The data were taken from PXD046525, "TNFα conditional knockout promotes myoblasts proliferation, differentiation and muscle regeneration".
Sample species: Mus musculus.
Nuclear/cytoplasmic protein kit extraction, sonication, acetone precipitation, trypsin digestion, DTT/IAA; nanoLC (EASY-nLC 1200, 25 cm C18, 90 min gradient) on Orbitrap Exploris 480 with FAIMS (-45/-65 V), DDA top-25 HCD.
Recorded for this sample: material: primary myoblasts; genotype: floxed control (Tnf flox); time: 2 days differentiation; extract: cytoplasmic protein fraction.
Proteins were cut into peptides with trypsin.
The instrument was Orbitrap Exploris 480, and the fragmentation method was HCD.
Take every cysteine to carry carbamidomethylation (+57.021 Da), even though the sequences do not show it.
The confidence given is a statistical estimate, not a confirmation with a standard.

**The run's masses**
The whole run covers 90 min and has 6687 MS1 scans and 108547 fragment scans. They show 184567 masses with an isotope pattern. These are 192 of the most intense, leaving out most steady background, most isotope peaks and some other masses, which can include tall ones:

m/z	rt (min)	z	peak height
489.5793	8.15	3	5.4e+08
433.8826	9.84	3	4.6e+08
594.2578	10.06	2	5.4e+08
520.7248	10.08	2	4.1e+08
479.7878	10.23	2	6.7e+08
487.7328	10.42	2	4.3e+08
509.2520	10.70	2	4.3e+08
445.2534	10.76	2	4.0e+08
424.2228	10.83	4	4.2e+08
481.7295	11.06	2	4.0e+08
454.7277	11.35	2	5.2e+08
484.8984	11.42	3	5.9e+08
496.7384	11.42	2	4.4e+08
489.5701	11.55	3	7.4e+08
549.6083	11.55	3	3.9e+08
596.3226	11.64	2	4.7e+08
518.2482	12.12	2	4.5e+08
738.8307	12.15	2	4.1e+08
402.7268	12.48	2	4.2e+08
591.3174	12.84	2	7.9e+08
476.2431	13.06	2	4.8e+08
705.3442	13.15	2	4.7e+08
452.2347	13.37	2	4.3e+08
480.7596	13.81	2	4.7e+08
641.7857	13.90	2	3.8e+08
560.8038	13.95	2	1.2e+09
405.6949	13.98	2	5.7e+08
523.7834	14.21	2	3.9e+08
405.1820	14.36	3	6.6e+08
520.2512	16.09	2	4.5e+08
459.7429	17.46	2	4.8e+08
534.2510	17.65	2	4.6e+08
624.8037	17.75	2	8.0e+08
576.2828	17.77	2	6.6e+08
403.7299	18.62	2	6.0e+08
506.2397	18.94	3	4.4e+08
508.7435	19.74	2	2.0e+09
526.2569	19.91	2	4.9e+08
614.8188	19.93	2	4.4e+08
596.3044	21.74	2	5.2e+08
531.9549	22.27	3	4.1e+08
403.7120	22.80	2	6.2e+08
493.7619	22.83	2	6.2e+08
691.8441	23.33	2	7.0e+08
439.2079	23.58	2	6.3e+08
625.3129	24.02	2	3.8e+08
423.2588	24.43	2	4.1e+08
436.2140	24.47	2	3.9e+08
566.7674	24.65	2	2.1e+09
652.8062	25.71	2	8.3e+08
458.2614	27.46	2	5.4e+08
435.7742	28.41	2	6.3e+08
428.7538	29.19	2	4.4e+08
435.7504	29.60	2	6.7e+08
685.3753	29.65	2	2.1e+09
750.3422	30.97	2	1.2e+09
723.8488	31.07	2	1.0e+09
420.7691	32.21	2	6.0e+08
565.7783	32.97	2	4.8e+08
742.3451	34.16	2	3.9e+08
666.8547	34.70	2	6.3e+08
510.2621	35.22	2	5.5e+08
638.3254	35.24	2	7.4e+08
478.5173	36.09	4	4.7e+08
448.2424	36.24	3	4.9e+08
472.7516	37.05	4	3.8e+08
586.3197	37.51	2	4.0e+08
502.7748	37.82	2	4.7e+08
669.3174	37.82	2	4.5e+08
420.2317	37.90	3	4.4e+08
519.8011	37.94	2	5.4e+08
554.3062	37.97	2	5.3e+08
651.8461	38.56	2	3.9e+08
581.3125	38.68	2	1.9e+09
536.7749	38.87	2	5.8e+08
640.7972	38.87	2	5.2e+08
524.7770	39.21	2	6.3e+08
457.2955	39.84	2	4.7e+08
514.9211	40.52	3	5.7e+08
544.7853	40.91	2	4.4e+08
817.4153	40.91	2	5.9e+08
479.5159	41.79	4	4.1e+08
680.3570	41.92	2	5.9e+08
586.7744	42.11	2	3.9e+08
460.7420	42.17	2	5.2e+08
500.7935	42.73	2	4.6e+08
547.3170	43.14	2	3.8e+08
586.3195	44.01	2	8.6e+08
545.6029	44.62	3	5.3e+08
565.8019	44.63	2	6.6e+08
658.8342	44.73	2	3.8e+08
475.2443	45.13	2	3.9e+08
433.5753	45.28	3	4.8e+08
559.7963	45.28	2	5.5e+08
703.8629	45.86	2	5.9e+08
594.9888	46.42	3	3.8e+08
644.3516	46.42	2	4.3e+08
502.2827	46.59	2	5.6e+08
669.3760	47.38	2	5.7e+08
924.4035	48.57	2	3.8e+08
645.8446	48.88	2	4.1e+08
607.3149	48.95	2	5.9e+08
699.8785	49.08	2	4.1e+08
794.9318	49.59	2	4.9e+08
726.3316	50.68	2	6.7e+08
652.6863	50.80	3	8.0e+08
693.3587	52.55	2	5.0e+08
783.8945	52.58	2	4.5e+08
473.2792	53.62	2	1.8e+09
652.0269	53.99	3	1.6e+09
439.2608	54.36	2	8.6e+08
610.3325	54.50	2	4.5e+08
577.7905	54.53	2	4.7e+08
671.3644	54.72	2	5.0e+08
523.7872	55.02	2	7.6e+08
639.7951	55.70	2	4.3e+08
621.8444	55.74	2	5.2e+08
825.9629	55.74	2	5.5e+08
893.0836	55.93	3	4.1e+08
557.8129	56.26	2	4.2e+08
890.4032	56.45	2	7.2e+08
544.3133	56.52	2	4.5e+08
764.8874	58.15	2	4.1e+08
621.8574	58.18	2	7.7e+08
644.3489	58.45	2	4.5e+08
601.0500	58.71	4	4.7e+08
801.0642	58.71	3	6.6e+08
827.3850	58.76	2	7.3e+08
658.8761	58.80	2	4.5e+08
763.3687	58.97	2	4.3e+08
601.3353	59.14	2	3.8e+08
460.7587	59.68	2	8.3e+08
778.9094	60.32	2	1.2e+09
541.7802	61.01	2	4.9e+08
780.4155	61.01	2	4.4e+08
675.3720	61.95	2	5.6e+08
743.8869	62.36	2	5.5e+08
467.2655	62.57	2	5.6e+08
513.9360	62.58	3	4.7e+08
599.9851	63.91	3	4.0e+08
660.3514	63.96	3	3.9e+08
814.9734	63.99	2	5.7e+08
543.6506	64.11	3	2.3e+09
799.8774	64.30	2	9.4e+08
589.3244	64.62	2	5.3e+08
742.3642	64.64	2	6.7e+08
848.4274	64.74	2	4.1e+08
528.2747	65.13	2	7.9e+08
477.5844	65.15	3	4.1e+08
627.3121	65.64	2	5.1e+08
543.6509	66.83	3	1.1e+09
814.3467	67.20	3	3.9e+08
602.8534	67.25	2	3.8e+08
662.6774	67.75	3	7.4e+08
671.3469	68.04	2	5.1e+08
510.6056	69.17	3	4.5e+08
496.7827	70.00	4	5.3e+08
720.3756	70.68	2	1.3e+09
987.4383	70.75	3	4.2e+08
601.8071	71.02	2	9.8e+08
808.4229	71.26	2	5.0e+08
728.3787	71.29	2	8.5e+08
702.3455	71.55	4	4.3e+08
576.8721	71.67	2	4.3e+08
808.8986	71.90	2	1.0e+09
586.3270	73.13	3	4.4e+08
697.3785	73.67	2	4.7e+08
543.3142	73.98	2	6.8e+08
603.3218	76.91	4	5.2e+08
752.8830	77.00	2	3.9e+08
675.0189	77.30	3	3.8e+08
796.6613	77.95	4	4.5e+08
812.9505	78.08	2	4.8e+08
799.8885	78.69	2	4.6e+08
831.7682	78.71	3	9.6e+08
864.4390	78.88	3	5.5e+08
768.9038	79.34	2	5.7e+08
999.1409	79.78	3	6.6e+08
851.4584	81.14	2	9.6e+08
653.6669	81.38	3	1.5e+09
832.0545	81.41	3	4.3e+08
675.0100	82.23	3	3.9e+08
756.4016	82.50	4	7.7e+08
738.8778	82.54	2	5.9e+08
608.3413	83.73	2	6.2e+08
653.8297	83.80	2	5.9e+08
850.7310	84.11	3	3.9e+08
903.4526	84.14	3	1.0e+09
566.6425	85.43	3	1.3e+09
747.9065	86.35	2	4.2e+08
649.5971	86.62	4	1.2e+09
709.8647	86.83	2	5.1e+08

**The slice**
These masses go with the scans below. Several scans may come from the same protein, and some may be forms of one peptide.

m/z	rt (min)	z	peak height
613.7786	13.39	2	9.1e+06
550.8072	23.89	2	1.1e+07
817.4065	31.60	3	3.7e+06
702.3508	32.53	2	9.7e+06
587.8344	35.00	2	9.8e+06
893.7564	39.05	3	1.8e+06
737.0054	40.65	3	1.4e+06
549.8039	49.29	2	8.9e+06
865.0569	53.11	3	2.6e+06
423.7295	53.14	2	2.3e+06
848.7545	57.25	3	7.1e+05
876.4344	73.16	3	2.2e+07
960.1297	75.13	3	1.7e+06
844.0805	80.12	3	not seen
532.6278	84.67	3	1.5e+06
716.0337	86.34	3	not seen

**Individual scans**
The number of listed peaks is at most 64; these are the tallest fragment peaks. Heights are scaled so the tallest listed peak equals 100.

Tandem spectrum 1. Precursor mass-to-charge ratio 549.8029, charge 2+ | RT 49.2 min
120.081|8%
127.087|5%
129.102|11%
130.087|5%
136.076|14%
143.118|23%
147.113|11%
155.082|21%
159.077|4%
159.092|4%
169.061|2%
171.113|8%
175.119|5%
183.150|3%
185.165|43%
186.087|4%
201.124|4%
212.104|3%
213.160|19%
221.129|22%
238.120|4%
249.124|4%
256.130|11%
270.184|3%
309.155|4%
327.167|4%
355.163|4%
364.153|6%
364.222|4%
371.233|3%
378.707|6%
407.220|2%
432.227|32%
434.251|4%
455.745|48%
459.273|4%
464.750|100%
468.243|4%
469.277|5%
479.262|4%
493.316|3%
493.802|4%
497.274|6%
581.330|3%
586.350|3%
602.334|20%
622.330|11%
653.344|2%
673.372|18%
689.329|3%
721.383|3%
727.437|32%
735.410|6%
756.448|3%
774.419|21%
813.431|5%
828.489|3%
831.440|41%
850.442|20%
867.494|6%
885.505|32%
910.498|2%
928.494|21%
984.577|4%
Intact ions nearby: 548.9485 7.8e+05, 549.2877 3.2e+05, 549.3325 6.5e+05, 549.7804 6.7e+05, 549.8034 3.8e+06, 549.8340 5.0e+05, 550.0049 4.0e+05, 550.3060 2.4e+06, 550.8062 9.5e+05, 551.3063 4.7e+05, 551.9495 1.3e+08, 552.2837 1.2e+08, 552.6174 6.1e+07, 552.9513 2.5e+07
What it could be:
* GLPGTAGLPGMK, 99%
Protein: Collagen alpha-1(I) chain (Col1a1, P11087)
Ions assigned:
y1	147.113
y4	432.227
y6	602.334
y7	673.372
y8	774.419
y9	831.440
y10	928.494
y10^2+	464.750
b2	171.113
b6	497.274
y1-H2O	129.102
y1-NH3	130.087
y8-H2O^2+	378.707
y9-H2O	813.431
y9-H2O^2+	407.220
y10-H2O^2+	455.745
b6-H2O	479.262
a2	143.118
a6	469.277
int PG-CO	127.087
int PG	155.082
int GT	159.077
int PGT-H2O	238.120
int PGT	256.130
int PGTA	327.167
Further peaks fit a co-eluting peptide: LVGTPGAELLK, charge 2, m/z 549.33; its peaks: b2 213.160, b3 270.184, y7 727.437, y8 828.489, y9 885.505, y10 984.577

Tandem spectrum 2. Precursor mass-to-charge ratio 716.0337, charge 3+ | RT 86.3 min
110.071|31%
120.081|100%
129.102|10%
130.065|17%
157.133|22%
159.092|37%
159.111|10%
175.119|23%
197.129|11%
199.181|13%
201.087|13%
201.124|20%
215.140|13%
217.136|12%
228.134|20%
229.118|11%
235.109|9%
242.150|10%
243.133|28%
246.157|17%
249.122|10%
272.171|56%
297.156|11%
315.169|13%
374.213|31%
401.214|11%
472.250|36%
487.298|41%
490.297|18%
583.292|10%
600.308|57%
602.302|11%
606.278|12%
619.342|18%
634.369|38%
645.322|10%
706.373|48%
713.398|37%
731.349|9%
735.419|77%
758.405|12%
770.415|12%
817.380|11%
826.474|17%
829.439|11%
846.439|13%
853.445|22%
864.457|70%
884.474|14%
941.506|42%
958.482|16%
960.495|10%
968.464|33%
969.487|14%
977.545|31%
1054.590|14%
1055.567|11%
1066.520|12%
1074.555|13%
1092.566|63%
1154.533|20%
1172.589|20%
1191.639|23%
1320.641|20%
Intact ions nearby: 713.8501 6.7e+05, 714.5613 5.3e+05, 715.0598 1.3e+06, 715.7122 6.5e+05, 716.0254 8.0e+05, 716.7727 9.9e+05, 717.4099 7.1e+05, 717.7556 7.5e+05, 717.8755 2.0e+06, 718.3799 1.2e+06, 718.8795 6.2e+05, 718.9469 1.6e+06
What it could be:
* ALWEETSFQLDLLQAEPR, 99%
Protein: Phosphoribosylformylglycinamidine synthase (Pfas, Q5SUR0)
Ions assigned:
y1	175.119
y2	272.171
y3	401.214
y4	472.250
y5	600.308
y6	713.398
y7	826.474
y8	941.506
y9	1054.590
b7	817.380
y5-NH3	583.292
a2	157.133
immonium F	120.081
immonium W	159.092
Further peaks fit a co-eluting peptide: IEIESFFEGEDFSETLTR, charge 3, m/z 717.00; its peaks: b2 243.133, y4 490.297, y5 619.342, y6 706.373, y7 853.445, y8 968.464, y10 1154.533

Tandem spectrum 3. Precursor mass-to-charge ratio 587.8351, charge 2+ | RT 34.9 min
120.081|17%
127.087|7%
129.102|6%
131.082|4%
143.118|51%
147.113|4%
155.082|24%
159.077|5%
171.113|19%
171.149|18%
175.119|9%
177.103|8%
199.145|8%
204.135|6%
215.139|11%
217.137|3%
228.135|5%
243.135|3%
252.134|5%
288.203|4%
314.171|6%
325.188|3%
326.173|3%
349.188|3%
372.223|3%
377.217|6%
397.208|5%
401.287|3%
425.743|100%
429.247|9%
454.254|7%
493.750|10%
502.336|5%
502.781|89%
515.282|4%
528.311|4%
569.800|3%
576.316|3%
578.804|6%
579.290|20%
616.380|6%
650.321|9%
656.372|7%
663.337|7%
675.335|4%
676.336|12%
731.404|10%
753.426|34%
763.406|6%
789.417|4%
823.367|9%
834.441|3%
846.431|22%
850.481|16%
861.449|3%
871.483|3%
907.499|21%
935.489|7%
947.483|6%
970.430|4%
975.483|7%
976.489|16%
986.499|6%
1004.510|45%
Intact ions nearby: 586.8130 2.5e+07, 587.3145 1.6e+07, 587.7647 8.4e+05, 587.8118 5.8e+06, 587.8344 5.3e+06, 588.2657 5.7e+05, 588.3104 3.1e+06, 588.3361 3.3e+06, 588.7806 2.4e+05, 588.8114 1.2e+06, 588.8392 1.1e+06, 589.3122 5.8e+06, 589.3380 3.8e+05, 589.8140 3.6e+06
What it could be:
* GLPGPPGAVGPAGK, 99%
Protein: Collagen alpha-1(I) chain (Col1a1, P11087)
Ions assigned:
y1	147.113
y2	204.135
y4	372.223
y5	429.247
y6	528.311
y8	656.372
y9	753.426
y9^2+	377.217
y10	850.481
y10^2+	425.743
y11	907.499
y11^2+	454.254
y12^2+	502.781
b2	171.113
b4	325.188
b7	576.316
y1-H2O	129.102
a2	143.118
int PG-CO	127.087
int PG	155.082
int PGP	252.134
int PGPP	349.188
Further peaks fit a co-eluting peptide: GLGTDDNTLIR, charge 2, m/z 587.81; its peaks: y1 175.119, b3 228.135, y2 288.203, y3 401.287, y4 502.336, y5 616.380, y6 731.404, y7 846.431, y8 947.483

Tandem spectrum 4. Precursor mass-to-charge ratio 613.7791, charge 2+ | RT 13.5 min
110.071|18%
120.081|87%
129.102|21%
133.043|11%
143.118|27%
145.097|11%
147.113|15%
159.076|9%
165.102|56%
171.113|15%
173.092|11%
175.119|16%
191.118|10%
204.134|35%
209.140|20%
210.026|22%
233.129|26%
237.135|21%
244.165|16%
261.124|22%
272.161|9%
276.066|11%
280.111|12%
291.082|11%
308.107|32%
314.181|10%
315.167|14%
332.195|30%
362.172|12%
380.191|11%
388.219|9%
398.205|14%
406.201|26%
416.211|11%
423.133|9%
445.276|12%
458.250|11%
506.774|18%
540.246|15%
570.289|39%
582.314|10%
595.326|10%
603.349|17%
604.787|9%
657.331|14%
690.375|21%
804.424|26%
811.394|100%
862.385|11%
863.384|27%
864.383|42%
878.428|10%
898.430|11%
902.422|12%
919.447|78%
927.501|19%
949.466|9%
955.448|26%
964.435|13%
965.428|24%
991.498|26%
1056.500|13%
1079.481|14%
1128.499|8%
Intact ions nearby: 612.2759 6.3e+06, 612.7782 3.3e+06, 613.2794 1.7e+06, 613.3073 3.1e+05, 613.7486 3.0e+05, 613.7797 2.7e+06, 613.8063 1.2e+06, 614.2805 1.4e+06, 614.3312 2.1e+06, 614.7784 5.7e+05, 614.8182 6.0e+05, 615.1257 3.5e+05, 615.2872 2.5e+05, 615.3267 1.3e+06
What it could be:
* FCDNSSAIQGK, 99%
Protein: Phosphoribosylformylglycinamidine synthase (Pfas, Q5SUR0)
Ions assigned:
y1	147.113
y2	204.134
y3	332.195
y4	445.276
y6	603.349
y7	690.375
y8	804.424
y9	919.447
y10	1079.481
y10^2+	540.246
b2	308.107
b3	423.133
y1-H2O	129.102
y3-H2O	314.181
y3-NH3	315.167
y9-NH3	902.422
a2	280.111
immonium F	120.081
immonium C(cam)	133.043
Further peaks fit a co-eluting peptide: GLTGSPGSPGPDGK, charge 2, m/z 613.81; its peaks: b2 171.113, b3 272.161, b7 570.289, b10 811.394, y10 898.430, y11 955.448, y12 1056.500

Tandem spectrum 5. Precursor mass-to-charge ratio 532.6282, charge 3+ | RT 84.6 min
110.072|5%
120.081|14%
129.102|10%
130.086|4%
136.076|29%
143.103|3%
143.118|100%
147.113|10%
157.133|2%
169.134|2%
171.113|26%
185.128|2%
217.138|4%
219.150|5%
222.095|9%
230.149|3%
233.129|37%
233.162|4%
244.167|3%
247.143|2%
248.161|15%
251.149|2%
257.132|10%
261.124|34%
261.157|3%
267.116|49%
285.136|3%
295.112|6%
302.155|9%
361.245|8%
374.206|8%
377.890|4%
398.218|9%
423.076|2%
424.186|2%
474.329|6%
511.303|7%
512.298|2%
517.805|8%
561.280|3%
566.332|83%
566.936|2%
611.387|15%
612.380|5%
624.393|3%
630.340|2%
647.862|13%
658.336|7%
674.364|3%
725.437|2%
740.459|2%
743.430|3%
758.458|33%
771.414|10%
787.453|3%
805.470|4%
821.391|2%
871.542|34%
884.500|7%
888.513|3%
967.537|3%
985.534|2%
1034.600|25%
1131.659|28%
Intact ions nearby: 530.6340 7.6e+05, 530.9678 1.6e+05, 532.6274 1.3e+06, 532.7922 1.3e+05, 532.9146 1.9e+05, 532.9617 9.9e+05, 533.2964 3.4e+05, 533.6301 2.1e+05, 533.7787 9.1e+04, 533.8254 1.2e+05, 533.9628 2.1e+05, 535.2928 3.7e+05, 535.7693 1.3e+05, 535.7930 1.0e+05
What it could be:
* GLMYPYIFHILTK, 99%
Protein: Constitutive coactivator of PPAR-gamma-like protein 1 (FAM120A, Q6A0A9)
Ions assigned:
y1	147.113
y2	248.161
y3	361.245
y4	474.329
y5	611.387
y6	758.458
y7	871.542
y8	1034.600
y8^2+	517.805
y9	1131.659
y9^2+	566.332
y10^2+	647.862
b2	171.113
b3	302.155
y1-H2O	129.102
y1-NH3	130.086
y2-H2O	230.149
a2	143.118
int YP-CO	233.129
int HI	251.149
int YP	261.124
int MY-CO	267.116
int FH	285.136
int MY	295.112
int PYI	374.206
int IFH	398.218
int YPY	424.186
int IFHI	511.303
int YIFH	561.280
int PYIFH	658.336
int PYIFHI	771.414
immonium H	110.072
immonium F	120.081
immonium Y	136.076

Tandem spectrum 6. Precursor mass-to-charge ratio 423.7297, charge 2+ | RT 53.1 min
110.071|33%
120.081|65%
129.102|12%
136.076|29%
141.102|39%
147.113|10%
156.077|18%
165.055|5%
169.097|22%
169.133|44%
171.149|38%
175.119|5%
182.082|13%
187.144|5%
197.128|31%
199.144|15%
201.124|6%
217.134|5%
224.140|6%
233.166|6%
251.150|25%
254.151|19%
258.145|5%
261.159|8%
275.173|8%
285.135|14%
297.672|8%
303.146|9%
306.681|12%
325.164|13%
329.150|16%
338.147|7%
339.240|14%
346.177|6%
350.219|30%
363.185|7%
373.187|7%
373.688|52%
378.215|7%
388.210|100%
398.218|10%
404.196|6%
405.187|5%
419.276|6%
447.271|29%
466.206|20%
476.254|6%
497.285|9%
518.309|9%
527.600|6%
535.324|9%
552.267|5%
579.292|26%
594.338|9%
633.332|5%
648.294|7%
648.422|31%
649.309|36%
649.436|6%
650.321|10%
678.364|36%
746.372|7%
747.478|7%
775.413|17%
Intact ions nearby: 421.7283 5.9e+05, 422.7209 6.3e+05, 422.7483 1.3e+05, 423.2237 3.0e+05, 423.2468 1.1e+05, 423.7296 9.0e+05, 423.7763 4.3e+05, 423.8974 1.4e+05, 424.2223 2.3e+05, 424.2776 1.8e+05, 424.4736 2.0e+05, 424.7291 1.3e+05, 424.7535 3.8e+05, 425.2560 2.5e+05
What it could be:
* APVLHFY, 99%
Protein: Phosphoribosylformylglycinamidine synthase (Pfas, Q5SUR0)
Ions assigned:
y1	182.082
y2	329.150
y3	466.206
y4	579.292
y5	678.364
y6	775.413
y6^2+	388.210
b2	169.097
b5	518.309
a2	141.102
int VLH	350.219
int LHF	398.218
int PVLH	447.271
int VLHF	497.285
int PVLHF	594.338
immonium H	110.071
immonium F	120.081
immonium Y	136.076

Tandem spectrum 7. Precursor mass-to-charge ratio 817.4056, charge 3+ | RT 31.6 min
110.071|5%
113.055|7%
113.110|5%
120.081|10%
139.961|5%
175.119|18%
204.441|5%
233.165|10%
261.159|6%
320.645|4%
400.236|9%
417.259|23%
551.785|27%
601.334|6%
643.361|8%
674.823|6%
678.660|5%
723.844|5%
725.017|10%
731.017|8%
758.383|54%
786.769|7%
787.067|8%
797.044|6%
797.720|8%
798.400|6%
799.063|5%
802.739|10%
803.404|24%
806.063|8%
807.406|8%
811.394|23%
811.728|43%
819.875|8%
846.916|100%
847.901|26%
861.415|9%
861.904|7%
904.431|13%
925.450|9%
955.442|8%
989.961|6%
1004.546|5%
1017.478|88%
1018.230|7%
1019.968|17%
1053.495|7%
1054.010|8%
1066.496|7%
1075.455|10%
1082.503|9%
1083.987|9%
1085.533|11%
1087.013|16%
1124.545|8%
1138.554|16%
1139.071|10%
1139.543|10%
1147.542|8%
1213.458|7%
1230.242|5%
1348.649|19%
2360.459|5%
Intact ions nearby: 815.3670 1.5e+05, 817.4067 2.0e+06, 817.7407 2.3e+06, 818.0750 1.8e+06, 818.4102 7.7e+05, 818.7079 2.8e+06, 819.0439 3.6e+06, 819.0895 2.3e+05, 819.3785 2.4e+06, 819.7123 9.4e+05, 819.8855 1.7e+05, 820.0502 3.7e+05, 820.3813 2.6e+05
What it could be:
* FLRPEDSTRPSCFQQQQGLR, 99%
Protein: Phosphoribosylformylglycinamidine synthase (Pfas, Q5SUR0)
Ions assigned:
y1	175.119
y5	601.334
y8	1004.546
y11	1348.649
y11^2+	674.823
y13^2+	803.404
y14^2+	846.916
y15^2+	904.431
y17^2+	1017.478
b2	261.159
b3	417.259
b5	643.361
b6	758.383
b9^2+	551.785
b12^2+	723.844
b14^2+	861.415
b15^2+	925.450
b17^2+	1053.495
b19^2+	1138.554
y9-NH3	1147.542
y18-NH3^2+	1087.013
b3-NH3	400.236
b9-NH3	1085.533
a2	233.165
precursor-H2O^3+	811.394
precursor-NH3^3+	811.728
immonium F	120.081

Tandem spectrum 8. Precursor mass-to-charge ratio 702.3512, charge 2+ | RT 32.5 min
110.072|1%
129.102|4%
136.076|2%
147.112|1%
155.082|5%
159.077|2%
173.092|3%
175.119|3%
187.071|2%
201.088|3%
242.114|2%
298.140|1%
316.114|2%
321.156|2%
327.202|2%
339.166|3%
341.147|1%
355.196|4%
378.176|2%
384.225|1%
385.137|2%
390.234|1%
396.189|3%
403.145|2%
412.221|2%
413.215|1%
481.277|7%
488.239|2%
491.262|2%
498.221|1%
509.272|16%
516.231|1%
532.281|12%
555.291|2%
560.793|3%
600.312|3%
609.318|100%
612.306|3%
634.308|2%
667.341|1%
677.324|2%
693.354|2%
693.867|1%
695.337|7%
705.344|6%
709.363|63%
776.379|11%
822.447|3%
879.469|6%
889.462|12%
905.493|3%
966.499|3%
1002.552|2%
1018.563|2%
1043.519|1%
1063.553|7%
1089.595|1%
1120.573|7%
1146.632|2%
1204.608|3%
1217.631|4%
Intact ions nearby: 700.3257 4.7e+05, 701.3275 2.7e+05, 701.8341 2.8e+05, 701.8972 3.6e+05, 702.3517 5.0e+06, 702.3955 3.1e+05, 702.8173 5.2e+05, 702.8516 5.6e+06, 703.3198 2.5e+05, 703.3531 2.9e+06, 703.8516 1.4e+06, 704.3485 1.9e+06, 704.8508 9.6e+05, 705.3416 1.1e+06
What it could be:
* GEPGPSGLPGPPGER, 99%
Protein: Collagen alpha-1(I) chain (Col1a1, P11087)
Ions assigned:
y1	175.119
y5	555.291
y6	612.306
y7	709.363
y8	822.447
y9	879.469
y10	966.499
y11	1063.553
y11^2+	532.281
y12	1120.573
y12^2+	560.793
y13	1217.631
y13^2+	609.318
b2	187.071
b4	341.147
b8	695.337
b12	1043.519
y13-H2O^2+	600.312
b8-H2O	677.324
a2	159.077
a8	667.341
int PG	155.082
int GPS	242.114
int PGPS	339.166
int PSGL	355.196
int PGPSG	396.189
int PGPSGL	509.272

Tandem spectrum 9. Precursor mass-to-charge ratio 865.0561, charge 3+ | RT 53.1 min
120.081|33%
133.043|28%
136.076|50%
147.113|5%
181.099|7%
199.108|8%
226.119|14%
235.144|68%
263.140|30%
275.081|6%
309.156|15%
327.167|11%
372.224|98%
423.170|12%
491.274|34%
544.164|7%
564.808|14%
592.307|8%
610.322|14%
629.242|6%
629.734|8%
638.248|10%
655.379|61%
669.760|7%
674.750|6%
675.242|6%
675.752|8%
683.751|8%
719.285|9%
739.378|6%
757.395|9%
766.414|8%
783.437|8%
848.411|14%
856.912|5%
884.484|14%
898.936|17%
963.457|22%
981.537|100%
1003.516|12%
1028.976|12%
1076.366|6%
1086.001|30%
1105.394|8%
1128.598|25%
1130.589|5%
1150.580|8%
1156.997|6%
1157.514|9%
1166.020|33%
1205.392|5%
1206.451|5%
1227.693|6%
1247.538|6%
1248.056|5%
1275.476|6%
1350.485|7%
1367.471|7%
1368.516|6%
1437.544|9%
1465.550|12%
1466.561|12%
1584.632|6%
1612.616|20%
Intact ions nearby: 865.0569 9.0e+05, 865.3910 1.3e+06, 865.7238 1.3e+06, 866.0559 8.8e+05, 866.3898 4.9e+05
What it could be: none found

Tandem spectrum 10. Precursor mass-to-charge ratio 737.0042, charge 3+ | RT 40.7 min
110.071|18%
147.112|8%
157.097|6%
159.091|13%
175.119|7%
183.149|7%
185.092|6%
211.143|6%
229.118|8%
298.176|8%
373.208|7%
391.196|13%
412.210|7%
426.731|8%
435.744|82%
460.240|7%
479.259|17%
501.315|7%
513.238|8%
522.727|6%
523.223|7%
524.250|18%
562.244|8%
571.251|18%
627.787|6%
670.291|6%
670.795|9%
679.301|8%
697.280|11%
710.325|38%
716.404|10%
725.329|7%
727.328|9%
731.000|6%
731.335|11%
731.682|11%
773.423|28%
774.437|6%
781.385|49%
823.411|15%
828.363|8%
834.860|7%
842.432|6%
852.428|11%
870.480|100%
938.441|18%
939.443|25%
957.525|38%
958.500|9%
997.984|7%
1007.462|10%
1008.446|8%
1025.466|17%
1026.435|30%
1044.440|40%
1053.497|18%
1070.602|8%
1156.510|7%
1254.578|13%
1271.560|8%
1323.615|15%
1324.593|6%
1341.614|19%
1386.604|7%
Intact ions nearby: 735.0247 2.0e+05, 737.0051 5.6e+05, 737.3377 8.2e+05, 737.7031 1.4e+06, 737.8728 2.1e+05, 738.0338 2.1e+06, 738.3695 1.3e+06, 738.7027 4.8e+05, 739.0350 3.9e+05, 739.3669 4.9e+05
What it could be:
* HGTDLWIDSMNSAPSHSPEK, 99%
Protein: ADP-ribosylation factor GTPase-activating protein 2 (Arfgap2, Q99K28)
Ions assigned:
y1	147.112
y3	373.208
y4	460.240
y7	781.385
y7^2+	391.196
y8	852.428
y9	939.443
y10	1053.497
y12	1271.560
y13	1386.604
b5	524.250
b6	710.325
b7	823.411
b7^2+	412.210
b8	938.441
b9	1025.466
b9^2+	513.238
b10	1156.510
b12^2+	679.301
y15-NH3^2+	834.860
b9-H2O	1007.462
b12-H2O^2+	670.291
precursor-H2O^3+	731.000
precursor-NH3^3+	731.335
immonium H	110.071
immonium W	159.091
b12-H2O^2+ isotope	670.795
Further peaks fit a co-eluting peptide: GAQADHFTESPLSPGSQVQVR, charge 3, m/z 737.70; its peaks: y1 175.119, y4 501.315, y6 716.404, y7 773.423, b8 828.363, y8 870.480, b10 1044.440, y10 1070.602, b12 1254.578, b13 1341.614

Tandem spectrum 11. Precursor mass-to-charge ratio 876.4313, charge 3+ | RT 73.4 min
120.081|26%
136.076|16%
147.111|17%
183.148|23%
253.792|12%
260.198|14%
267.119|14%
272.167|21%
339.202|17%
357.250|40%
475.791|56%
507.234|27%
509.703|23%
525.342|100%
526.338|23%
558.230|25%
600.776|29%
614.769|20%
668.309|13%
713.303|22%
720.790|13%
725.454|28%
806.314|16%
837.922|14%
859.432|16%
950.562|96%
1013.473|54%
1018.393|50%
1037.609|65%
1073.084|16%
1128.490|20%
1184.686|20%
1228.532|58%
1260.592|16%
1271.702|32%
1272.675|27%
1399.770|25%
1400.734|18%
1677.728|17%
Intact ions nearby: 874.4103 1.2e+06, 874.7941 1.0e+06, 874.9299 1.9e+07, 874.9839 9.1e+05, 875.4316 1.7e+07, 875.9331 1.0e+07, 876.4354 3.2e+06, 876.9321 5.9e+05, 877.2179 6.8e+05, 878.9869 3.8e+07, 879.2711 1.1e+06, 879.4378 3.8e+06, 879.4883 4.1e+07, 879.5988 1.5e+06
What it could be:
* M(ox)TEQHYPDPIQSFSPQSIPAPLK, 99%
Protein: Phosphoribosylformylglycinamidine synthase (Pfas, Q5SUR0)
Ions assigned:
y1	147.111
y2	260.198
y3	357.250
y5	525.342
y7	725.454
y9	950.562
y9^2+	475.791
y10	1037.609
y11	1184.686
y12	1271.702
y13	1399.770
b6	806.314
b8	1018.393
b8^2+	509.703
b9^2+	558.230
b10	1228.532
b10^2+	614.769
b14	1677.728
b12-H2O^2+	713.303
int PIQ	339.202
immonium F	120.081
immonium Y	136.076

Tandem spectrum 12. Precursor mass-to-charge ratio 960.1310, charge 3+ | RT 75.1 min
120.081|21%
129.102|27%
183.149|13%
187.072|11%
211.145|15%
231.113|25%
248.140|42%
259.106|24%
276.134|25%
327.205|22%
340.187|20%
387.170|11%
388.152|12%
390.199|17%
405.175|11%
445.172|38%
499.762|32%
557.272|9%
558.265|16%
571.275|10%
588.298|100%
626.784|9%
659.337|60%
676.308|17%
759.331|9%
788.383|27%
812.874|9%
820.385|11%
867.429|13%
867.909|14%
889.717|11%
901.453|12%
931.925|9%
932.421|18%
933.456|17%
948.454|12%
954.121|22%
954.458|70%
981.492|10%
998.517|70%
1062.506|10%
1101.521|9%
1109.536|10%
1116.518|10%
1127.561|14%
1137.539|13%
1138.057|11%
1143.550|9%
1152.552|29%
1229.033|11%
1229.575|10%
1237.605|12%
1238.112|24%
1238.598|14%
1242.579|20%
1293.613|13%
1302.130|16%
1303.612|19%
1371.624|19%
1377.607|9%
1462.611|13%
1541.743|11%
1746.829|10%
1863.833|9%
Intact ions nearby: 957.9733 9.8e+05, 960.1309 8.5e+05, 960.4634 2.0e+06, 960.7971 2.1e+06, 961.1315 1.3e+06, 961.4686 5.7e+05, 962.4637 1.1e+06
What it could be:
* QFEGLSDDKLGFGLEDEPLEAPTKEN, 99%
Protein: Erlin-2 (Erlin2, Q8BFZ9)
Ions assigned:
y3	390.199
y5	588.298
y6	659.337
y7	788.383
y8	901.453
y9	998.517
y9^2+	499.762
y10	1127.561
y11	1242.579
y12	1371.624
y14	1541.743
y21^2+	1152.552
y23^2+	1237.605
y24^2+	1302.130
b2	276.134
b3	405.175
y5-NH3	571.275
y9-NH3	981.492
y10-H2O	1109.536
y21-H2O^2+	1143.550
y24-NH3^2+	1293.613
b2-NH3	259.106
b3-H2O	387.170
b3-NH3	388.152
b4-NH3	445.172
b5-H2O	557.272
b5-NH3	558.265
b7-H2O	759.331
b10-NH3	1116.518
b16-NH3^2+	867.909
b17-NH3	1863.833
b17-H2O^2+	931.925
b17-NH3^2+	932.421
b20-H2O^2+	1101.521
b21-NH3^2+	1137.539
a2	248.140
precursor-H2O^3+	954.121
precursor-NH3^3+	954.458
int PL-CO	183.149
int EG	187.072
int PL	211.145
int PTK	327.205
int EPL	340.187
immonium F	120.081
y23^2+ isotope	1238.112

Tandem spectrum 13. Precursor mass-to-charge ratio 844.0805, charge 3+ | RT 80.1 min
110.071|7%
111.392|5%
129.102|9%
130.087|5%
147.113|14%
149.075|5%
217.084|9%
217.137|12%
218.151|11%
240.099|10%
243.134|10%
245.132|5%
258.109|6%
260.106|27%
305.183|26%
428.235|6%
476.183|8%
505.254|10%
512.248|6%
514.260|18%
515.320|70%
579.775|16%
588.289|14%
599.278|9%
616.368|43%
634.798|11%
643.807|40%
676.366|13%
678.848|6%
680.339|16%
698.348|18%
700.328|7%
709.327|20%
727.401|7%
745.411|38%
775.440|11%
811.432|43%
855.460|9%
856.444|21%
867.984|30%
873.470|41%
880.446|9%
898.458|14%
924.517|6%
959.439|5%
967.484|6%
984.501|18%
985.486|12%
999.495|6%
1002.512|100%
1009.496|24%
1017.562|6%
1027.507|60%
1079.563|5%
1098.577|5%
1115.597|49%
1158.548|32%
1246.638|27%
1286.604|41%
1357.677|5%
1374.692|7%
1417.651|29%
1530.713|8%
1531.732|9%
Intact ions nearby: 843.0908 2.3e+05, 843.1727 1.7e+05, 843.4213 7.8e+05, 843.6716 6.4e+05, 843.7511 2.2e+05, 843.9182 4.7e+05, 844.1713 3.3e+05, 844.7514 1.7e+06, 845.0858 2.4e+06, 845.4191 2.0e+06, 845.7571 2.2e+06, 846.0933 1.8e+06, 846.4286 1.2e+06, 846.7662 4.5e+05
What it could be: no peptide assigned

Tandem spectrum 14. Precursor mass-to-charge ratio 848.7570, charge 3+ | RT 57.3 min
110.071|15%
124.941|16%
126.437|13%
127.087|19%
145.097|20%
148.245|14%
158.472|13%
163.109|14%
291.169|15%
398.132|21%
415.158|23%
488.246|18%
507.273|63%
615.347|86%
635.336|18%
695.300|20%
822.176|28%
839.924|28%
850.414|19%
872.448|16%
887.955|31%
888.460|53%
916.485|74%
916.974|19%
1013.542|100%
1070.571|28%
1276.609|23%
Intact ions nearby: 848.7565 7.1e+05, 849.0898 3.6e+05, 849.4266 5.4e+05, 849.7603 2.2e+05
What it could be: unknown

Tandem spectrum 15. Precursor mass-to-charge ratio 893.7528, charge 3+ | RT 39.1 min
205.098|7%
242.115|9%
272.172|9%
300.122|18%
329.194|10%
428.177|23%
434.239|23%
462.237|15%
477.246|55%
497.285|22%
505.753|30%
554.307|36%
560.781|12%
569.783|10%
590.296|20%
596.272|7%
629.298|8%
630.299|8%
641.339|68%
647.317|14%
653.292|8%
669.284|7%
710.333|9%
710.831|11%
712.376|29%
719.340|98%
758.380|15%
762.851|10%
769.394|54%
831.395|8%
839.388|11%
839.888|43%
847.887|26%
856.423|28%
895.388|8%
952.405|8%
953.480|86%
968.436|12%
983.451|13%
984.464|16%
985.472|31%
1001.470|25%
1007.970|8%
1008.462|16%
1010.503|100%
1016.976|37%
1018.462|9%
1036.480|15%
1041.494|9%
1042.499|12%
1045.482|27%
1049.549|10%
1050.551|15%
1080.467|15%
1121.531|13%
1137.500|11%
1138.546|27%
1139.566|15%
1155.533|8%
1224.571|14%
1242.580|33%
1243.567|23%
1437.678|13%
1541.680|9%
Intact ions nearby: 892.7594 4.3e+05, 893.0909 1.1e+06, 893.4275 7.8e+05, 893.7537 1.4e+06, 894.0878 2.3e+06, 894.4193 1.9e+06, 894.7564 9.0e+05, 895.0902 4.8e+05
What it could be:
* GFSGLQGPP(ox)GSPGSP(ox)GEQGPSGASGPAGPR, 65%
Protein: Collagen alpha-1(I) chain (Col1a1, P11087), if the peptide is right
Ions assigned:
y2	272.172
y3	329.194
y5	497.285
y6	554.307
y7	641.339
y8	712.376
y9	769.394
y10	856.423
y11	953.480
y11^2+	477.246
y12	1010.503
y12^2+	505.753
y13	1138.546
y13^2+	569.783
y16	1437.678
y16^2+	719.340
y17^2+	762.851
y19^2+	839.888
y22^2+	968.436
y23^2+	1016.976
y24^2+	1045.482
b2	205.098
b5	462.237
b6	590.296
b7	647.317
b11	1001.470
b13	1155.533
b14	1242.580
b17	1541.680
y10-NH3	839.388
y13-NH3	1121.531
y13-H2O^2+	560.781
y16-H2O^2+	710.333
y16-NH3^2+	710.831
y19-NH3^2+	831.395
y23-H2O^2+	1007.970
y23-NH3^2+	1008.462
y24-H2O^2+	1036.480
b7-H2O	629.298
b7-NH3	630.299
b11-H2O	983.451
b14-H2O	1224.571
a5	434.239
int GSP	242.115
int P(ox)GEQ	428.177

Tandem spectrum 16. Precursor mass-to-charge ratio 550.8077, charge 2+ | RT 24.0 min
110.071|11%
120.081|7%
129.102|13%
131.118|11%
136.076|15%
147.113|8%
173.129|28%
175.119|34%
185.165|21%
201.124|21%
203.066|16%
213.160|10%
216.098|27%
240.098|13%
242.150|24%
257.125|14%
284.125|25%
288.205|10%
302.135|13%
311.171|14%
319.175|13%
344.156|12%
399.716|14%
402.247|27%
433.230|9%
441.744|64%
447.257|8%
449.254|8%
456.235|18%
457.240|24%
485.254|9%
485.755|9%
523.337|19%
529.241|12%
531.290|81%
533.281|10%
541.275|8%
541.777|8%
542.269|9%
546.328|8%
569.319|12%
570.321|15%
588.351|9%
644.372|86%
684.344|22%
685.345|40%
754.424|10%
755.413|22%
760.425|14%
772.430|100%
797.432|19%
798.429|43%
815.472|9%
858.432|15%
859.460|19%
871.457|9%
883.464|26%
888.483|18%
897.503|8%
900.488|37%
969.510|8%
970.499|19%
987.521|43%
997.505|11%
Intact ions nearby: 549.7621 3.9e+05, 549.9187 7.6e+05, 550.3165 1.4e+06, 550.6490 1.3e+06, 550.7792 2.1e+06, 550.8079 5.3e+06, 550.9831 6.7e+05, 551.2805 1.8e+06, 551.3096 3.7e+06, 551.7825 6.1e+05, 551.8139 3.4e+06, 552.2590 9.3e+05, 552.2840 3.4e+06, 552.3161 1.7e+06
What it could be:
* LSQQIENIR, 99%
Protein: Collagen alpha-1(I) chain (Col1a1, P11087)
Ions assigned:
y1	175.119
y2	288.205
y3	402.247
y4	531.290
y5	644.372
y6	772.430
y7	900.488
y8	987.521
b2	201.124
b4	457.240
b5	570.321
y6-H2O	754.424
y7-NH3	883.464
y7-H2O^2+	441.744
y8-H2O	969.510
y8-NH3	970.499
y8-H2O^2+	485.254
y8-NH3^2+	485.755
b3-H2O	311.171
a2	173.129
int SQ	216.098
int QI	242.150
int QQ	257.125
int SQQ	344.156

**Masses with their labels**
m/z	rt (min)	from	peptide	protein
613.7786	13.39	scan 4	FCDNSSAIQGK	Pfas
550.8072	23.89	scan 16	LSQQIENIR	Col1a1
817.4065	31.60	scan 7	FLRPEDSTRPSCFQQQQGLR	Pfas
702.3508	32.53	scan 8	GEPGPSGLPGPPGER	Col1a1
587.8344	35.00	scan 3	GLPGPPGAVGPAGK	Col1a1
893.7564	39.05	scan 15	GFSGLQGPP(ox)GSPGSP(ox)GEQGPSGASGPAGPR (uncertain)	Col1a1, if the peptide is right
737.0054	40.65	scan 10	HGTDLWIDSMNSAPSHSPEK	Arfgap2
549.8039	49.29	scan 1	GLPGTAGLPGMK	Col1a1
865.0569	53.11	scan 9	unknown	-
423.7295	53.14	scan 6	APVLHFY	Pfas
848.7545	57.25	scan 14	unknown	-
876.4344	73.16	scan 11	M(ox)TEQHYPDPIQSFSPQSIPAPLK	Pfas
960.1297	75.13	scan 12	QFEGLSDDKLGFGLEDEPLEAPTKEN	Erlin2
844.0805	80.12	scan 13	unknown	-
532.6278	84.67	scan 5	GLMYPYIFHILTK	FAM120A
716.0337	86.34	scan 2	ALWEETSFQLDLLQAEPR	Pfas

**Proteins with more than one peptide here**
- Scans 1, 3, 8 and 16: 4 peptides of Collagen alpha-1(I) chain (Col1a1, P11087). These scans cover residues 243-254, 462-476, 588-601 and 1227-1235 of its 1453 residues. Scan 15 may belong here too.
- Scans 2, 4, 6, 7 and 11: 5 peptides of Phosphoribosylformylglycinamidine synthase (Pfas, Q5SUR0). These scans cover residues 2-8, 149-171, 269-279, 283-302 and 1008-1025 of its 1337 residues.